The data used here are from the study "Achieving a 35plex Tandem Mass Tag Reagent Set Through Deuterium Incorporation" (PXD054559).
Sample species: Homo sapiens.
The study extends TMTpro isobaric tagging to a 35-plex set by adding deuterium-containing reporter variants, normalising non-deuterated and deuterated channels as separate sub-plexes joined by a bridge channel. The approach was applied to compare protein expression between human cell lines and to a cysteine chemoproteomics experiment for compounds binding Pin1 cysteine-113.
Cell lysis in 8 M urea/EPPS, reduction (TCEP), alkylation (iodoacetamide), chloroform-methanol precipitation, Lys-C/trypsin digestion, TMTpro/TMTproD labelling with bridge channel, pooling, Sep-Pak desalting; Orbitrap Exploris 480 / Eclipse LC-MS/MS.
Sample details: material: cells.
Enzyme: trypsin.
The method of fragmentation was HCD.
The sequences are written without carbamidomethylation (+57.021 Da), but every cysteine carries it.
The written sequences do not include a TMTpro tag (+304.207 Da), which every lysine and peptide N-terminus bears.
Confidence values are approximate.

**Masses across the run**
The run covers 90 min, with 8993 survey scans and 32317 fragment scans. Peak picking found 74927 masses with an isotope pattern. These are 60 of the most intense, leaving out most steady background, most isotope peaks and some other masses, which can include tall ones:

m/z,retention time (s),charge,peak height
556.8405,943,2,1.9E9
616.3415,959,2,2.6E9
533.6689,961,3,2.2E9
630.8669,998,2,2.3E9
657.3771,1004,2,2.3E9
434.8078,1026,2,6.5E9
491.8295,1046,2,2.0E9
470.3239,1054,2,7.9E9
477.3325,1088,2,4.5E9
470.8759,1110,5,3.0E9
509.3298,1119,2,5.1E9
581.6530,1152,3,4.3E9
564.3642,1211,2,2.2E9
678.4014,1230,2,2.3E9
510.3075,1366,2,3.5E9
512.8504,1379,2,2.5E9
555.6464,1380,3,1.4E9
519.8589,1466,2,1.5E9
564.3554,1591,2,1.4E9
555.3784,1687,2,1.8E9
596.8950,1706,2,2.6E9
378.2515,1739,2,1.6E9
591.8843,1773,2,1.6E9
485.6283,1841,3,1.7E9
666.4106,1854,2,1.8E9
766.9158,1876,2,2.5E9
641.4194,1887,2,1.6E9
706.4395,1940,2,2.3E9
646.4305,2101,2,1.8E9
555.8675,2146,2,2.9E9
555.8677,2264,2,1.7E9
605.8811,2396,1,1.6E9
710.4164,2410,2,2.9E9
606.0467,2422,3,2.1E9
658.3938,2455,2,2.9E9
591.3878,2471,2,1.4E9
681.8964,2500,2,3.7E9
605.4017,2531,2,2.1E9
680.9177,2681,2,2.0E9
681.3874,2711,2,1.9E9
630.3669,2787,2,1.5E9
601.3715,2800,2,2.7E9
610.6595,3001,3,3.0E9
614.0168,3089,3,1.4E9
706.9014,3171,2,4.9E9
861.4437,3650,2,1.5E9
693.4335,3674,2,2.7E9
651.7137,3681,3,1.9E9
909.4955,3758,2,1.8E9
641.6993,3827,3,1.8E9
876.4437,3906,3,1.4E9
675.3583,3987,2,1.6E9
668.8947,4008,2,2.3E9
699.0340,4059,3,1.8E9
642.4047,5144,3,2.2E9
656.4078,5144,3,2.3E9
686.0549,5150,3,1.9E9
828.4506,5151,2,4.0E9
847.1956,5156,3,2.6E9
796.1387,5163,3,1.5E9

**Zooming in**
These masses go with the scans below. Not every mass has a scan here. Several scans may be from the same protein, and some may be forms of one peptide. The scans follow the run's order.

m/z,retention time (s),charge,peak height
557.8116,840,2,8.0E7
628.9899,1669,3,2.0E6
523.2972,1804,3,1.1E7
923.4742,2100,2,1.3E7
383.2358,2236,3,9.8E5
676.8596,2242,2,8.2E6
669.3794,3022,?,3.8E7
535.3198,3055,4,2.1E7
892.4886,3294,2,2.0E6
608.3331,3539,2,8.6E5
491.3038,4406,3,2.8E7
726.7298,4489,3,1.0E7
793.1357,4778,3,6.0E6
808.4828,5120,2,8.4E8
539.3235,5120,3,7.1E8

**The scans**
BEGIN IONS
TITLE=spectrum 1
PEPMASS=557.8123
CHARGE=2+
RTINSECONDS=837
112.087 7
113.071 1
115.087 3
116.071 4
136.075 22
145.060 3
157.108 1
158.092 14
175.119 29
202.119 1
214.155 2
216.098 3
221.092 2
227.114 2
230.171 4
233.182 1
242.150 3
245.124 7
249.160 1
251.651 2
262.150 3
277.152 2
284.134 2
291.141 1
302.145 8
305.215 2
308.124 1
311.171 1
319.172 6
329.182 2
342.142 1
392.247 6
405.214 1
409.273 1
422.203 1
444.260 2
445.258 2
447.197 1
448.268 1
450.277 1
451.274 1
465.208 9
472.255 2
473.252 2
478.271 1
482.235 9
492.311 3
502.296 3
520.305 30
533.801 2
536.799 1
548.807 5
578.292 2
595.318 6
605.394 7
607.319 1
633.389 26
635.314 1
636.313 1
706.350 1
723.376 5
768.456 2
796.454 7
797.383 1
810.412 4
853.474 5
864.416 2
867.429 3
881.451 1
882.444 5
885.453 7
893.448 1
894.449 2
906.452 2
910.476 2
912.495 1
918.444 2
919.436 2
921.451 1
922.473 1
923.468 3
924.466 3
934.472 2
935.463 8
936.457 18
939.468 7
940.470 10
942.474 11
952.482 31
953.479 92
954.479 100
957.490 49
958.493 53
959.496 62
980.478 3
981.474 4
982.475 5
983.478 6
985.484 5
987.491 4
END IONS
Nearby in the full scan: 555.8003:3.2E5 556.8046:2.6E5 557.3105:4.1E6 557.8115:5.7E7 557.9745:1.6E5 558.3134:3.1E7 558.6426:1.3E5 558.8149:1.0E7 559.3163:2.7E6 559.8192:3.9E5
Peak assignments: 112.09 = imm. R-NH3; 136.08 = imm. Y; 157.11 = y(1)-H2O; 158.09 = y(1)-NH3; 175.12 = y(1); 245.12 = y(2)-NH3; 262.15 = y(2); 302.15 = y(3)-NH3; 305.22 = tag ion; 308.12 = int. YGS; 319.17 = y(3); 392.25 = b(1); 405.21 = int. QIY; 465.21 = y(4)-NH3; 482.24 = y(4); 492.31 = a(2); 502.30 = b(2)-H2O; 520.31 = b(2); 548.81 = prec-H2O 2+; 578.29 = y(5)-NH3; 595.32 = y(5); 605.39 = a(3); 633.39 = b(3); 706.35 = y(6)-NH3; 723.38 = y(6); 768.46 = a(4); 796.45 = b(4); 853.47 = b(5)
Best hit: SQIYGSR
Reliability: very strong
Not ruled out: -
Protein: X-ray repair cross-complementing protein 6 (XRCC6, P12956)

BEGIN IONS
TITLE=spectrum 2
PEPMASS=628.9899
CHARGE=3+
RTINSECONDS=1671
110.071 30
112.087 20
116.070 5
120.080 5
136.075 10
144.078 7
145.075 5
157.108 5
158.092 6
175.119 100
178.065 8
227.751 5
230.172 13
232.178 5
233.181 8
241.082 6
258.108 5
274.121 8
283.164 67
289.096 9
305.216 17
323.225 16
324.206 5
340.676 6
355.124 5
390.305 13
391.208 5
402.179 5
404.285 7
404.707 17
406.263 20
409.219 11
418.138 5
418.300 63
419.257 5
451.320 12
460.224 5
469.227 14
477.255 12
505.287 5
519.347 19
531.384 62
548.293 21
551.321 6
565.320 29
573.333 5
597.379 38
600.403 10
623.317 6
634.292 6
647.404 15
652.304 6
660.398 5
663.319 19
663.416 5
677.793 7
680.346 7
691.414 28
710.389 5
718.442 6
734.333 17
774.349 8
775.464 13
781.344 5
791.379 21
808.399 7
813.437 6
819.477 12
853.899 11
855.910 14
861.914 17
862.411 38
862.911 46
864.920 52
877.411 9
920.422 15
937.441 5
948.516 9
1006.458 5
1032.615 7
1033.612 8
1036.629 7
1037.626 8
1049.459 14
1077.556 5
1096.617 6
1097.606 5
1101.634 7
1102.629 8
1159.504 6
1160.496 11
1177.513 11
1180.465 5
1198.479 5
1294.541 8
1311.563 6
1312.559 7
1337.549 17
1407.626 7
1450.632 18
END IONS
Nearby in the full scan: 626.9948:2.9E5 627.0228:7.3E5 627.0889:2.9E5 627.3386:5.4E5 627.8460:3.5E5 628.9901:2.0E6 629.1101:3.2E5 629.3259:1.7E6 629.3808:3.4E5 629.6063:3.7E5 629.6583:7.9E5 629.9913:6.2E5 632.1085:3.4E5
Peak assignments: 112.09 = imm. R-NH3; 136.08 = imm. Y; 157.11 = y(1)-H2O; 158.09 = y(1)-NH3; 175.12 = y(1); 258.11 = int. QE; 274.12 = int. LC; 283.16 = y(4) 2+; 289.10 = int. CQ; 305.22 = tag ion; 340.68 = y(5) 2+; 390.31 = a(1); 391.21 = int. AYR; 402.18 = int. LCQ; 404.71 = y(6) 2+; 418.14 = int. CQE; 418.30 = b(1); 460.22 = y(7)-H2O 2+; 469.23 = y(7) 2+; 477.26 = y(3)-NH3; 531.38 = b(2); 548.29 = y(4)-NH3; 565.32 = y(4); 623.32 = prec-NH3 3+; 663.32 = y(5)-NH3; 663.42 = a(3); 677.79 = y(10) 2+; 680.35 = y(5); 691.41 = b(3); 734.33 = y(11) 2+; 791.38 = y(6)-NH3; 808.40 = y(6); 819.48 = b(4); 855.91 = b(11) 2+; 920.42 = y(7)-NH3; 937.44 = y(7); 948.52 = b(5); 1049.46 = y(8)-NH3; 1077.56 = b(6); 1177.51 = y(9)-NH3; 1337.55 = y(10)-NH3; 1450.63 = y(11)-NH3
Best hit: ILCQEEQDAYRR
Reliability: very strong
Not ruled out: -
Protein: Lys-63-specific deubiquitinase BRCC36 (BRCC3, P46736)

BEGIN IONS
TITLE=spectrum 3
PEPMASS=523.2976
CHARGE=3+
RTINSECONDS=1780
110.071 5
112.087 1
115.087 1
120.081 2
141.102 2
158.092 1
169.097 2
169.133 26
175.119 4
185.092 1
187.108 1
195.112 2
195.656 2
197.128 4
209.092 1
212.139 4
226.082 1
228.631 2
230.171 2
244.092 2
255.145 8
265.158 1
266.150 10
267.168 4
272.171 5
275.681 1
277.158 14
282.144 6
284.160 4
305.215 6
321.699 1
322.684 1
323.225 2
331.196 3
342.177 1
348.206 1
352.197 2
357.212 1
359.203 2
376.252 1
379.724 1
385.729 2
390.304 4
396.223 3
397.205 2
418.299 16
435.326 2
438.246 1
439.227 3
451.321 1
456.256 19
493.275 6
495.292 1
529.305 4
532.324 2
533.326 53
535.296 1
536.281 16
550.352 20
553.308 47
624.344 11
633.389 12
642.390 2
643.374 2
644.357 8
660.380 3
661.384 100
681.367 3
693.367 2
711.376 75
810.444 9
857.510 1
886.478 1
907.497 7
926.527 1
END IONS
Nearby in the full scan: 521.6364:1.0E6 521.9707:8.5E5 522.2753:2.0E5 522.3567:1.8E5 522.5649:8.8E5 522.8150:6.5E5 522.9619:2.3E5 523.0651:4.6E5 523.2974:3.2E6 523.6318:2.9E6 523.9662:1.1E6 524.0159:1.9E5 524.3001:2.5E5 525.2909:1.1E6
Peak assignments: 112.09 = imm. R-NH3; 141.10 = int. AP-CO; 158.09 = y(1)-NH3; 169.10 = int. AP; 169.13 = int. PV-CO; 175.12 = y(1); 185.09 = int. PS; 187.11 = int. VS; 195.11 = int. PP; 197.13 = int. PV; 228.63 = y(4) 2+; 244.09 = int. DQ; 255.15 = y(2)-NH3; 266.15 = int. APP; 272.17 = y(2); 277.16 = y(5) 2+; 282.14 = int. PPS; 284.16 = int. PVS; 305.22 = tag ion; 342.18 = y(3)-NH3; 359.20 = y(3); 390.30 = a(1); 418.30 = b(1); 438.25 = y(4)-H2O; 439.23 = y(4)-NH3; 456.26 = y(4); 533.33 = b(2); 535.30 = y(5)-H2O; 536.28 = y(5)-NH3; 553.31 = y(5); 624.34 = y(6); 633.39 = a(3); 643.37 = b(3)-H2O; 644.36 = b(3)-NH3; 661.38 = b(3); 693.37 = y(7)-H2O; 711.38 = y(7); 810.44 = y(8); 857.51 = b(5); 907.50 = y(9); 926.53 = b(6)-H2O
Best hit: LDQPVSAPPSPR
Reliability: very strong
Not ruled out: -
Protein: Coiled-coil domain-containing protein 6 (CCDC6, Q16204)

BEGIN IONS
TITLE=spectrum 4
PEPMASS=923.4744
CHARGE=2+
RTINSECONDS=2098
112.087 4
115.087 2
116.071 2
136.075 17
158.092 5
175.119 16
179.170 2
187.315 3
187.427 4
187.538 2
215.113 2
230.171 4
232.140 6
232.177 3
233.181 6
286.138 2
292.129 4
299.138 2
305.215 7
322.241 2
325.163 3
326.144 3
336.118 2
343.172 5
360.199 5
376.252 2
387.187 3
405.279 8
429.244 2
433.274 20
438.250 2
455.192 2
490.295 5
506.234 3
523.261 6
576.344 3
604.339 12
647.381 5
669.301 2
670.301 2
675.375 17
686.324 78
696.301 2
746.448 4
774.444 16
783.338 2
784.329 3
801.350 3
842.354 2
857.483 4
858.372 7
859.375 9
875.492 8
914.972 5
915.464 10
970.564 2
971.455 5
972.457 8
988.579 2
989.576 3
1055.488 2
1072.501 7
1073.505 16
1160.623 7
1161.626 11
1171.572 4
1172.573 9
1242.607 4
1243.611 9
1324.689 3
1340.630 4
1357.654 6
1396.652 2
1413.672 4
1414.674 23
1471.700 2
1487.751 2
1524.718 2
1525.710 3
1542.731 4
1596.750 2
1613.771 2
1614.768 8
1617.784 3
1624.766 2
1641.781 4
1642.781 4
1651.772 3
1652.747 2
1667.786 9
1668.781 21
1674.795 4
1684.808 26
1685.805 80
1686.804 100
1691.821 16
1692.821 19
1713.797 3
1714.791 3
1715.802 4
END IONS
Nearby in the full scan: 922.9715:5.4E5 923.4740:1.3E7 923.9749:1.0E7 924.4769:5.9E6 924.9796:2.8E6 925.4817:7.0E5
Peak assignments: 112.09 = imm. R-NH3; 136.08 = imm. Y; 158.09 = y(1)-NH3; 175.12 = y(1); 215.11 = y(2)-NH3; 232.14 = y(2); 286.14 = int. LGD; 305.22 = tag ion; 336.12 = int. GDY; 343.17 = y(3)-NH3; 360.20 = y(3); 387.19 = int. TLGD; 405.28 = a(1); 433.27 = b(1); 455.19 = int. YYQ; 490.30 = b(2); 506.23 = y(4)-NH3; 523.26 = y(4); 576.34 = a(3); 604.34 = b(3); 647.38 = a(4); 669.30 = y(5)-NH3; 675.38 = b(4); 686.32 = y(5); 746.45 = a(5); 774.44 = b(5); 783.34 = y(6)-H2O; 784.33 = y(6)-NH3; 801.35 = y(6); 857.48 = b(6)-H2O; 858.37 = y(7); 875.49 = b(6); 970.56 = b(7)-H2O; 971.46 = y(8); 988.58 = b(7); 989.58 = b(7) isotope; 1055.49 = y(9)-NH3; 1072.50 = y(9); 1160.62 = b(9); 1171.57 = y(10); 1242.61 = y(11); 1396.65 = y(13)-NH3; 1413.67 = y(13)
Best hit: QGNAVTLGDYYQGR
Reliability: very strong
Not ruled out: -
Protein: Lipolysis-stimulated lipoprotein receptor (LSR, Q86X29)

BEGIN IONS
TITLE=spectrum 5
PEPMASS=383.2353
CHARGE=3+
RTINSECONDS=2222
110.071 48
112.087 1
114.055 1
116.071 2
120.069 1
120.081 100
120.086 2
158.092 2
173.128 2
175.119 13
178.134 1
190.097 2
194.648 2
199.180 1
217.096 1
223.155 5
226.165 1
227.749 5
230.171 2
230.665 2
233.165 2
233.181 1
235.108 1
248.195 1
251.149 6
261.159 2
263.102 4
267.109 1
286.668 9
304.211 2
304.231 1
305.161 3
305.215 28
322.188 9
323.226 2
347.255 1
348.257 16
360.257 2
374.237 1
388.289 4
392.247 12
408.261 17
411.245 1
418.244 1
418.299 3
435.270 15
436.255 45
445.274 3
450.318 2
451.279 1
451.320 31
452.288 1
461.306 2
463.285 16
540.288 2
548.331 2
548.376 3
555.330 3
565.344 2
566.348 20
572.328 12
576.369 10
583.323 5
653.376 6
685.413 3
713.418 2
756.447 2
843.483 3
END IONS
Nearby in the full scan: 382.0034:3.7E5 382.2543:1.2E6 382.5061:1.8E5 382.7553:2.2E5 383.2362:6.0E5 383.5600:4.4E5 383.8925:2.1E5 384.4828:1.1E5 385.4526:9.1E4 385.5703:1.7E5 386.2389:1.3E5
Peak assignments: 110.07 = imm. H; 112.09 = imm. R-NH3; 120.08 = imm. F; 158.09 = y(1)-NH3; 175.12 = y(1); 223.16 = int. LH-CO; 233.17 = int. LF-CO; 251.15 = int. LH; 261.16 = int. LF; 286.67 = y(4) 2+; 305.16 = y(2)-NH3; 305.22 = tag ion; 322.19 = y(2); 392.25 = b(1); 418.24 = y(3)-NH3; 435.27 = y(3); 445.27 = b(2)-H2O; 463.29 = b(2); 548.38 = a(3); 572.33 = y(4); 576.37 = b(3); 685.41 = y(5); 713.42 = b(4); 756.45 = y(6)
Best hit: SALHLFR
Reliability: very strong
Not ruled out: -
Protein: Brefeldin A-inhibited guanine nucleotide-exchange protein 3 (ARFGEF3, Q5TH69)

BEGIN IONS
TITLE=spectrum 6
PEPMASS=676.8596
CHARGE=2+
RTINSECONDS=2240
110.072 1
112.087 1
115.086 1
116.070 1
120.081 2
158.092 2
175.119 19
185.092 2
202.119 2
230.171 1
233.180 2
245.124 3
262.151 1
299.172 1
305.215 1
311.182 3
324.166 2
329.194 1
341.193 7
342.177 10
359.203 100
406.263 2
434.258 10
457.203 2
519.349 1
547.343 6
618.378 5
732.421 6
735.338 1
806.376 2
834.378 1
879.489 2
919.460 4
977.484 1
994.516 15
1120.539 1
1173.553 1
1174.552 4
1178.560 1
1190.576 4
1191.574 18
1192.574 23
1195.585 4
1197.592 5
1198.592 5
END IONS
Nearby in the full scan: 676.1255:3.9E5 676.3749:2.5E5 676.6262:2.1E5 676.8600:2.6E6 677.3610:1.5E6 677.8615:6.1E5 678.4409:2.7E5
Peak assignments: 112.09 = imm. R-NH3; 120.08 = imm. F; 158.09 = y(1)-NH3; 175.12 = y(1); 185.09 = int. PS; 245.12 = y(2)-NH3; 262.15 = y(2); 299.17 = int. LAN; 305.22 = tag ion; 341.19 = y(3)-H2O; 342.18 = y(3)-NH3; 359.20 = y(3); 406.26 = a(1); 434.26 = b(1); 457.20 = y(4)-NH3; 519.35 = a(2); 547.34 = b(2); 618.38 = b(3); 732.42 = b(4); 735.34 = y(6); 806.38 = y(7); 879.49 = b(5); 919.46 = y(8); 977.48 = b(6)-NH3; 994.52 = b(6)
Best hit: ELANFDPSR
Reliability: very strong
Not ruled out: -
Protein: Lipolysis-stimulated lipoprotein receptor (LSR, Q86X29)

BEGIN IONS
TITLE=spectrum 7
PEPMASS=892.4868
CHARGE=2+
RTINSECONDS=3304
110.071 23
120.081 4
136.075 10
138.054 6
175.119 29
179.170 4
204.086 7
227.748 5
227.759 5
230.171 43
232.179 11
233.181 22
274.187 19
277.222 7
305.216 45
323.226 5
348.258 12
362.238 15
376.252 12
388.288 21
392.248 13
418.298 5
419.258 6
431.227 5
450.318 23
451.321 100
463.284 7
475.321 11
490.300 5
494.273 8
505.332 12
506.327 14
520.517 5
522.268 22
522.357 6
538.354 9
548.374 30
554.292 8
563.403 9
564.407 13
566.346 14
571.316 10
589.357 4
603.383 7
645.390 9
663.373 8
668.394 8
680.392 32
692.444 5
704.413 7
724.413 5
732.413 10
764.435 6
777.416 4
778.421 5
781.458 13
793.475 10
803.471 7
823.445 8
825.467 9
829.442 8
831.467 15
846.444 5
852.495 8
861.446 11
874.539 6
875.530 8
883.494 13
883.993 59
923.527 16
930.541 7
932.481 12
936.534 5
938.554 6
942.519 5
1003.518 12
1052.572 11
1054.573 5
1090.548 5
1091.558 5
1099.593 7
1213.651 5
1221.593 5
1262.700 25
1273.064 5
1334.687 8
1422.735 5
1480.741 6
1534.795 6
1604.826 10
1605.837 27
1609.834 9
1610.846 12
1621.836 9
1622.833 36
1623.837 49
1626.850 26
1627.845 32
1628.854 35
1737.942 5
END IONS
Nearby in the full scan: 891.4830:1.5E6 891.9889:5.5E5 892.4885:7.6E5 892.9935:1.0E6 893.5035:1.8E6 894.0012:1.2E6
Peak assignments: 175.12 = y(1); 274.19 = y(2); 305.22 = tag ion; 362.24 = b(1); 494.27 = a(2); 522.27 = b(2); 554.29 = y(5)-NH3; 571.32 = y(5); 732.41 = b(4); 764.44 = y(7)-NH3; 781.46 = y(7); 852.50 = y(8); 861.45 = b(5); 883.49 = prec-H2O 2+; 923.53 = y(9); 932.48 = b(6); 1003.52 = b(7); 1052.57 = y(10); 1213.65 = b(9); 1262.70 = y(12); 1422.74 = y(13); 1609.83 = b(13); 1610.85 = b(13) isotope
Best hit: GCPLEAAPLPAEVR
Reliability: very strong
Not ruled out: -
Protein: Disco-interacting protein 2 homolog A (DIP2A, Q14689)

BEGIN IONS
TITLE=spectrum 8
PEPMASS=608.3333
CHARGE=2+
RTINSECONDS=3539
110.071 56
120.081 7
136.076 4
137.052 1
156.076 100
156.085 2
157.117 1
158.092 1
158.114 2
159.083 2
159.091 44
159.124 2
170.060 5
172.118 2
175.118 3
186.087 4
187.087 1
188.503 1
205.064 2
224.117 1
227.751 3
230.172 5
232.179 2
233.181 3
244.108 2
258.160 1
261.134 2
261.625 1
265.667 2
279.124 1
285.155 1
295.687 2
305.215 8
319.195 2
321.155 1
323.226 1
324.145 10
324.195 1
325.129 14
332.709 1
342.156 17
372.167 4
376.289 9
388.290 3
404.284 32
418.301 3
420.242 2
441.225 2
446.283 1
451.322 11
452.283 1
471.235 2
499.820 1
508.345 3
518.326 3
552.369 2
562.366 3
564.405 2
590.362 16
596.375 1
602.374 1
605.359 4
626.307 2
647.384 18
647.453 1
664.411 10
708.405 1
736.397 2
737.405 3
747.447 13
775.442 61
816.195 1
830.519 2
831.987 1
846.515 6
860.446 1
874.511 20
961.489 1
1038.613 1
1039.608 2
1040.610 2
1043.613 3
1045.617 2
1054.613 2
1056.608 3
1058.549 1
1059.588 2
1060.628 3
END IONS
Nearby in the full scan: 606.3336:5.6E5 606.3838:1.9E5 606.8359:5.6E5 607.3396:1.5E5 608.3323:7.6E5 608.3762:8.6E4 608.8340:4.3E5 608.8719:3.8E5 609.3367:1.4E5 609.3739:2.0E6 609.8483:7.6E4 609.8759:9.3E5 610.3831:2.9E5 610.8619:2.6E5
Peak assignments: 110.07 = imm. H; 156.08 = y(1); 158.09 = int. GQ-CO; 159.09 = imm. W; 186.09 = int. GQ; 244.11 = int. WG; 285.16 = int. GQV; 305.22 = tag ion; 324.15 = y(2)-H2O; 342.16 = y(2); 372.17 = int. WGQ; 376.29 = a(1); 404.28 = b(1); 441.23 = y(3); 471.24 = int. WGQV; 562.37 = a(2); 590.36 = b(2); 626.31 = y(5); 647.38 = b(3); 747.45 = a(4); 775.44 = b(4); 846.52 = a(5); 874.51 = b(5)
Best hit: VWGQVWH
Reliability: very strong
Not ruled out: -
Protein: Inhibitor of nuclear factor kappa-B kinase subunit beta (IKBKB, O14920)

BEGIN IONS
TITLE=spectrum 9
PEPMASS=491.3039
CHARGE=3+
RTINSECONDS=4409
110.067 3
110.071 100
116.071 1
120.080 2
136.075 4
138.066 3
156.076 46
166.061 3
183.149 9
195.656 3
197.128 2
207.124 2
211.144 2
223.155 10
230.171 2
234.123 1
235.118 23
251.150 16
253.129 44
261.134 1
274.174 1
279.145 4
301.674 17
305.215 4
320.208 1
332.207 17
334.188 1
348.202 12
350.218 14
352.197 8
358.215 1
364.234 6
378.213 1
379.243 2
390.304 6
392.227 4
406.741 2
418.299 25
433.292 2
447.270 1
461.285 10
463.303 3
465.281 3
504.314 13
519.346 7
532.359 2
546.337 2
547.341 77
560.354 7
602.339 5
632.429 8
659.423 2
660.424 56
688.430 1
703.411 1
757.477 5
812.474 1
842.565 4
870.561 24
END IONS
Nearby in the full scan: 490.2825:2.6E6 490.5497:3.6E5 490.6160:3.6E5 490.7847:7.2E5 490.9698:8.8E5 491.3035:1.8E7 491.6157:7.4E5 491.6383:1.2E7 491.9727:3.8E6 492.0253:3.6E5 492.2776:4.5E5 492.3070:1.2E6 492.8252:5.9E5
Peak assignments: 110.07 = imm. H; 138.07 = y(1)-H2O; 156.08 = y(1); 183.15 = int. IP-CO; 197.13 = int. VP; 211.14 = int. IP; 223.16 = int. IH-CO; 235.12 = y(2)-H2O; 251.15 = int. IH; 253.13 = y(2); 301.67 = y(5) 2+; 305.22 = tag ion; 334.19 = y(3)-H2O; 348.20 = int. PIH; 350.22 = int. HIV; 352.20 = y(3); 358.22 = y(6) 2+; 364.23 = int. IHI; 390.30 = a(1); 406.74 = y(7) 2+; 418.30 = b(1); 447.27 = y(4)-H2O; 461.29 = int. IPIH; 463.30 = int. IHIV; 465.28 = y(4); 504.31 = b(6) 2+; 519.35 = a(2); 547.34 = b(2); 560.35 = int. PIHIV; 602.34 = y(5); 632.43 = a(3); 660.42 = b(3); 757.48 = b(4); 812.47 = y(7); 842.57 = a(5); 870.56 = b(5)
Best hit: IEIPIHIVPH
Reliability: very strong
Not ruled out: -
Protein: Lys-63-specific deubiquitinase BRCC36 (BRCC3, P46736)

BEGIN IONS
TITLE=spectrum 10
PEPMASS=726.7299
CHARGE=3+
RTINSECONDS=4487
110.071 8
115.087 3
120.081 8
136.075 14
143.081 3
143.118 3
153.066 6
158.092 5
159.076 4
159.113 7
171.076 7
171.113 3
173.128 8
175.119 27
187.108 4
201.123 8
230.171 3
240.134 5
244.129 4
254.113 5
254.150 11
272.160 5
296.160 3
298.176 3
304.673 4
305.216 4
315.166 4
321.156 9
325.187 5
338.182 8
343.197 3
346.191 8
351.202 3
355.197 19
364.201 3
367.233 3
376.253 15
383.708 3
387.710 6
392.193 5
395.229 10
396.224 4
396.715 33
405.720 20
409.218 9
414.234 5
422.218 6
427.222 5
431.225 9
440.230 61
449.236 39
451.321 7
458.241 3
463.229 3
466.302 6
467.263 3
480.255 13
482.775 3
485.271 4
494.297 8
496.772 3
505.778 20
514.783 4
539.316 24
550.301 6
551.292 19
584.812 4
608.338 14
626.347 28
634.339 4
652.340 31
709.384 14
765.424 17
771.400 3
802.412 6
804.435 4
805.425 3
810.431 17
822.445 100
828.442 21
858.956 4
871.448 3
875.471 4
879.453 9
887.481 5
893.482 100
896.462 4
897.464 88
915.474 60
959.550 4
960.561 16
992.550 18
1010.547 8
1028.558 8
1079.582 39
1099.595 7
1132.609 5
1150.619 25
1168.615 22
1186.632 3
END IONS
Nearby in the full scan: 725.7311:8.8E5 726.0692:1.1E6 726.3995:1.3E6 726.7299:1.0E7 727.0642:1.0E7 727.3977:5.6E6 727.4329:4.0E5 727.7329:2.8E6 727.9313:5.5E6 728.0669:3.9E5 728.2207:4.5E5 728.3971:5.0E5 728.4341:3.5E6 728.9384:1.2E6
Peak assignments: 115.09 = int. AA-CO; 136.08 = imm. Y; 143.08 = int. AA; 143.12 = int. VA-CO; 158.09 = y(1)-NH3; 159.08 = int. AS; 159.11 = int. SV-CO; 171.11 = int. VA; 173.13 = int. SI-CO; 175.12 = y(1); 187.11 = int. SV; 201.12 = int. SI; 244.13 = int. TAA; 254.15 = int. SIA-H2O; 272.16 = int. SIA; 305.22 = tag ion; 315.17 = int. SVAG; 321.16 = y(2)-NH3; 338.18 = y(2); 343.20 = int. AGLT; 376.25 = b(1); 392.19 = y(3)-NH3; 409.22 = y(3); 463.23 = y(4)-NH3; 480.26 = y(4); 539.32 = b(2); 551.29 = y(5); 608.34 = b(3)-H2O; 626.35 = b(3); 652.34 = y(6); 709.38 = b(4)-H2O; 765.42 = y(7); 804.44 = y(8)-H2O; 805.43 = y(8)-NH3; 810.43 = b(5)-H2O; 822.45 = y(8); 828.44 = b(5); 875.47 = y(9)-H2O; 887.48 = a(6); 893.48 = y(9); 897.46 = b(6)-H2O; 915.47 = b(6); 992.55 = y(10); 1010.55 = b(7)-H2O; 1028.56 = b(7); 1079.58 = y(11); 1099.60 = b(8); 1132.61 = y(12)-H2O; 1150.62 = y(12); 1168.62 = b(9)-H2O; 1186.63 = b(9)
Best hit: AYSTTSIASVAGLTAAAYR
Reliability: very strong
Not ruled out: -
Protein: NADH dehydrogenase [ubiquinone] 1 alpha subcomplex subunit 11 (NDUFA11, Q86Y39)

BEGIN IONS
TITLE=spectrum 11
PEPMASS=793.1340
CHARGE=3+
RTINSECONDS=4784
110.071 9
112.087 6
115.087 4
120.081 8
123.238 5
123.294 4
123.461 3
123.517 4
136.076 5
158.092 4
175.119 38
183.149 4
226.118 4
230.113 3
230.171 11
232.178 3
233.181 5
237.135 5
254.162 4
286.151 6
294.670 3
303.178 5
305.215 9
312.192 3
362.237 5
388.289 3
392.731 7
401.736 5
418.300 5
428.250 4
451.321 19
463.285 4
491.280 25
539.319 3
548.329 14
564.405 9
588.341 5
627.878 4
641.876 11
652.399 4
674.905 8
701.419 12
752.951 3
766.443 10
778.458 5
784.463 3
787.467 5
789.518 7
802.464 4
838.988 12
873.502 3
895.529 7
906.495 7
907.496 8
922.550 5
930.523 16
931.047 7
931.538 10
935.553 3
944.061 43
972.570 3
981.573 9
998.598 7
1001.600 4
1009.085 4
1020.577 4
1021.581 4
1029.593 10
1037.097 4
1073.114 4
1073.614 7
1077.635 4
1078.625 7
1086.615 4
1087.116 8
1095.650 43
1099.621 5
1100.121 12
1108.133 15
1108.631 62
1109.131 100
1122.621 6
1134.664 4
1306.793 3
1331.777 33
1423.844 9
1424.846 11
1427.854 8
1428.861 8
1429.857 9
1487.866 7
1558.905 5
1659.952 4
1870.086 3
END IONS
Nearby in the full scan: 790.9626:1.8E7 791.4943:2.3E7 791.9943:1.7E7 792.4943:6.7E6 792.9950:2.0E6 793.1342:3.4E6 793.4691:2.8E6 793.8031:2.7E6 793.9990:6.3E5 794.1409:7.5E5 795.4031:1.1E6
Peak assignments: 112.09 = imm. R-NH3; 158.09 = y(1)-NH3; 175.12 = y(1); 230.11 = int. TAG; 254.16 = int. PR; 286.15 = y(2)-NH3; 303.18 = y(2); 305.22 = tag ion; 312.19 = int. PLT; 362.24 = b(1); 463.29 = a(2); 491.28 = b(2); 539.32 = y(10)-H2O 2+; 548.33 = y(10) 2+; 641.88 = b(10) 2+; 674.91 = y(12) 2+; 701.42 = b(4); 752.95 = y(14) 2+; 787.47 = prec-NH3 3+; 802.46 = b(5); 838.99 = b(14) 2+; 873.50 = b(6); 895.53 = b(15) 2+; 930.52 = b(7); 931.05 = b(16) 2+; 935.55 = y(18)-NH3 2+; 944.06 = y(18) 2+; 972.57 = b(17)-H2O 2+; 981.57 = b(17) 2+; 998.60 = y(9); 1001.60 = a(8); 1029.59 = b(8); 1077.64 = y(10)-H2O; 1078.63 = y(10)-NH3; 1095.65 = y(10); 1108.63 = b(9)-H2O; 1331.78 = y(12)-NH3; 1429.86 = y(13)-H2O; 1487.87 = y(14)-NH3; 1558.91 = y(15)-NH3; 1659.95 = b(14)-NH3; 1870.09 = y(18)-NH3
Best hit: GEPLTAGVPRPPSLLATLQR
Reliability: very strong
Not ruled out: -
Protein: Disco-interacting protein 2 homolog A (DIP2A, Q14689)

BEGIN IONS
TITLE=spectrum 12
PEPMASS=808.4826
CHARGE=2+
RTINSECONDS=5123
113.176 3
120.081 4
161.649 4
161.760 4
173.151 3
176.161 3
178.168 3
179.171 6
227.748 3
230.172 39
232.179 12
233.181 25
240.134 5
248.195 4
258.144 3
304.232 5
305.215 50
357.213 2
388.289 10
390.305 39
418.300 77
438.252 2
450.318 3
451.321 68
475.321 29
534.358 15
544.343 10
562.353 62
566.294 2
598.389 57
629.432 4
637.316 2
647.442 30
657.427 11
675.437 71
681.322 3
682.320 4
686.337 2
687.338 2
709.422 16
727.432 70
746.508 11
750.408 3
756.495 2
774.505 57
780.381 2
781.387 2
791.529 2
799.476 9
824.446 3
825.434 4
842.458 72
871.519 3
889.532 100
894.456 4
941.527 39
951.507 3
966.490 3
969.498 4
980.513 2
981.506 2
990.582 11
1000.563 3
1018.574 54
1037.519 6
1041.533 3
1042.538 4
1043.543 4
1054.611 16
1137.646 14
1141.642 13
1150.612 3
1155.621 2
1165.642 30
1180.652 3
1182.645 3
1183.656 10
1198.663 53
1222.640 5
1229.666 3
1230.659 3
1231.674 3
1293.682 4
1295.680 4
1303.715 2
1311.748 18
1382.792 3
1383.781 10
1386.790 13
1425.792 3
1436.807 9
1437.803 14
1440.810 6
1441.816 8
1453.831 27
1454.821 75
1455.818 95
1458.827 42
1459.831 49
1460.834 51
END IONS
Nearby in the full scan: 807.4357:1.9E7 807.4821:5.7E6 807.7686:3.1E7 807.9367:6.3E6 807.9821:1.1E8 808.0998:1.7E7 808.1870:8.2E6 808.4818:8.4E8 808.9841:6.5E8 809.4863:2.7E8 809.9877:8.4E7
Peak assignments: 120.08 = imm. F; 240.13 = int. GSL-H2O; 258.14 = int. GSL; 305.22 = tag ion; 357.21 = int. GSLV; 390.31 = a(1); 418.30 = b(1); 451.32 = y(1); 475.32 = b(2); 534.36 = a(3); 544.34 = b(3)-H2O; 562.35 = b(3); 598.39 = y(2); 647.44 = a(4); 657.43 = b(4)-H2O; 675.44 = b(4); 709.42 = y(3)-H2O; 727.43 = y(3); 746.51 = a(5); 756.50 = b(5)-H2O; 774.51 = b(5); 799.48 = prec-H2O 2+; 824.45 = y(4)-H2O; 825.43 = y(4)-NH3; 842.46 = y(4); 871.52 = b(6)-H2O; 889.53 = b(6); 941.53 = y(5); 990.58 = a(7); 1000.56 = b(7)-H2O; 1018.57 = b(7); 1054.61 = y(6); 1137.65 = a(8); 1141.64 = y(7); 1165.64 = b(8); 1180.65 = y(8)-H2O; 1198.66 = y(8)
Best hit: LGSLVDEFK
Reliability: very strong
Not ruled out: -
Protein: X-ray repair cross-complementing protein 6 (XRCC6, P12956)

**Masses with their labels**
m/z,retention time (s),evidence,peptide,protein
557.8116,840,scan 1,SQIYGSR,XRCC6
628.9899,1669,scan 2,ILCQEEQDAYRR,BRCC3
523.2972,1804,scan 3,LDQPVSAPPSPR,CCDC6
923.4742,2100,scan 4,QGNAVTLGDYYQGR,LSR
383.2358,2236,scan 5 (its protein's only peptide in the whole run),SALHLFR,ARFGEF3 (rests on one peptide)
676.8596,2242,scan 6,ELANFDPSR,LSR
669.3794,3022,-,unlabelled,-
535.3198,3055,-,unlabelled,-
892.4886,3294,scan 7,GCPLEAAPLPAEVR,DIP2A
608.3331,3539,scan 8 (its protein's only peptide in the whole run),VWGQVWH,IKBKB (rests on one peptide)
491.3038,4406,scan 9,IEIPIHIVPH,BRCC3
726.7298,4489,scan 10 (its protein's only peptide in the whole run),AYSTTSIASVAGLTAAAYR,NDUFA11 (rests on one peptide)
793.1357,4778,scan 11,GEPLTAGVPRPPSLLATLQR,DIP2A
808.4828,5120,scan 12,LGSLVDEFK,XRCC6
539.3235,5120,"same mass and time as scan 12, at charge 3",LGSLVDEFK,XRCC6

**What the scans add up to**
- Scans 1 and 12: 2 peptides of X-ray repair cross-complementing protein 6 (XRCC6, P12956). These scans cover residues 319-325 and 518-526 of its 609 residues.
- Scans 2 and 9: 2 peptides of Lys-63-specific deubiquitinase BRCC36 (BRCC3, P46736). These scans cover residues 212-221 and 238-249 of its 316 residues.
- Scans 4 and 6: 2 peptides of Lipolysis-stimulated lipoprotein receptor (LSR, Q86X29). These scans cover residues 180-193 and 411-419 of its 649 residues.
- Scans 7 and 11: 2 peptides of Disco-interacting protein 2 homolog A (DIP2A, Q14689). These scans cover residues 5-18 and 322-341 of its 1571 residues.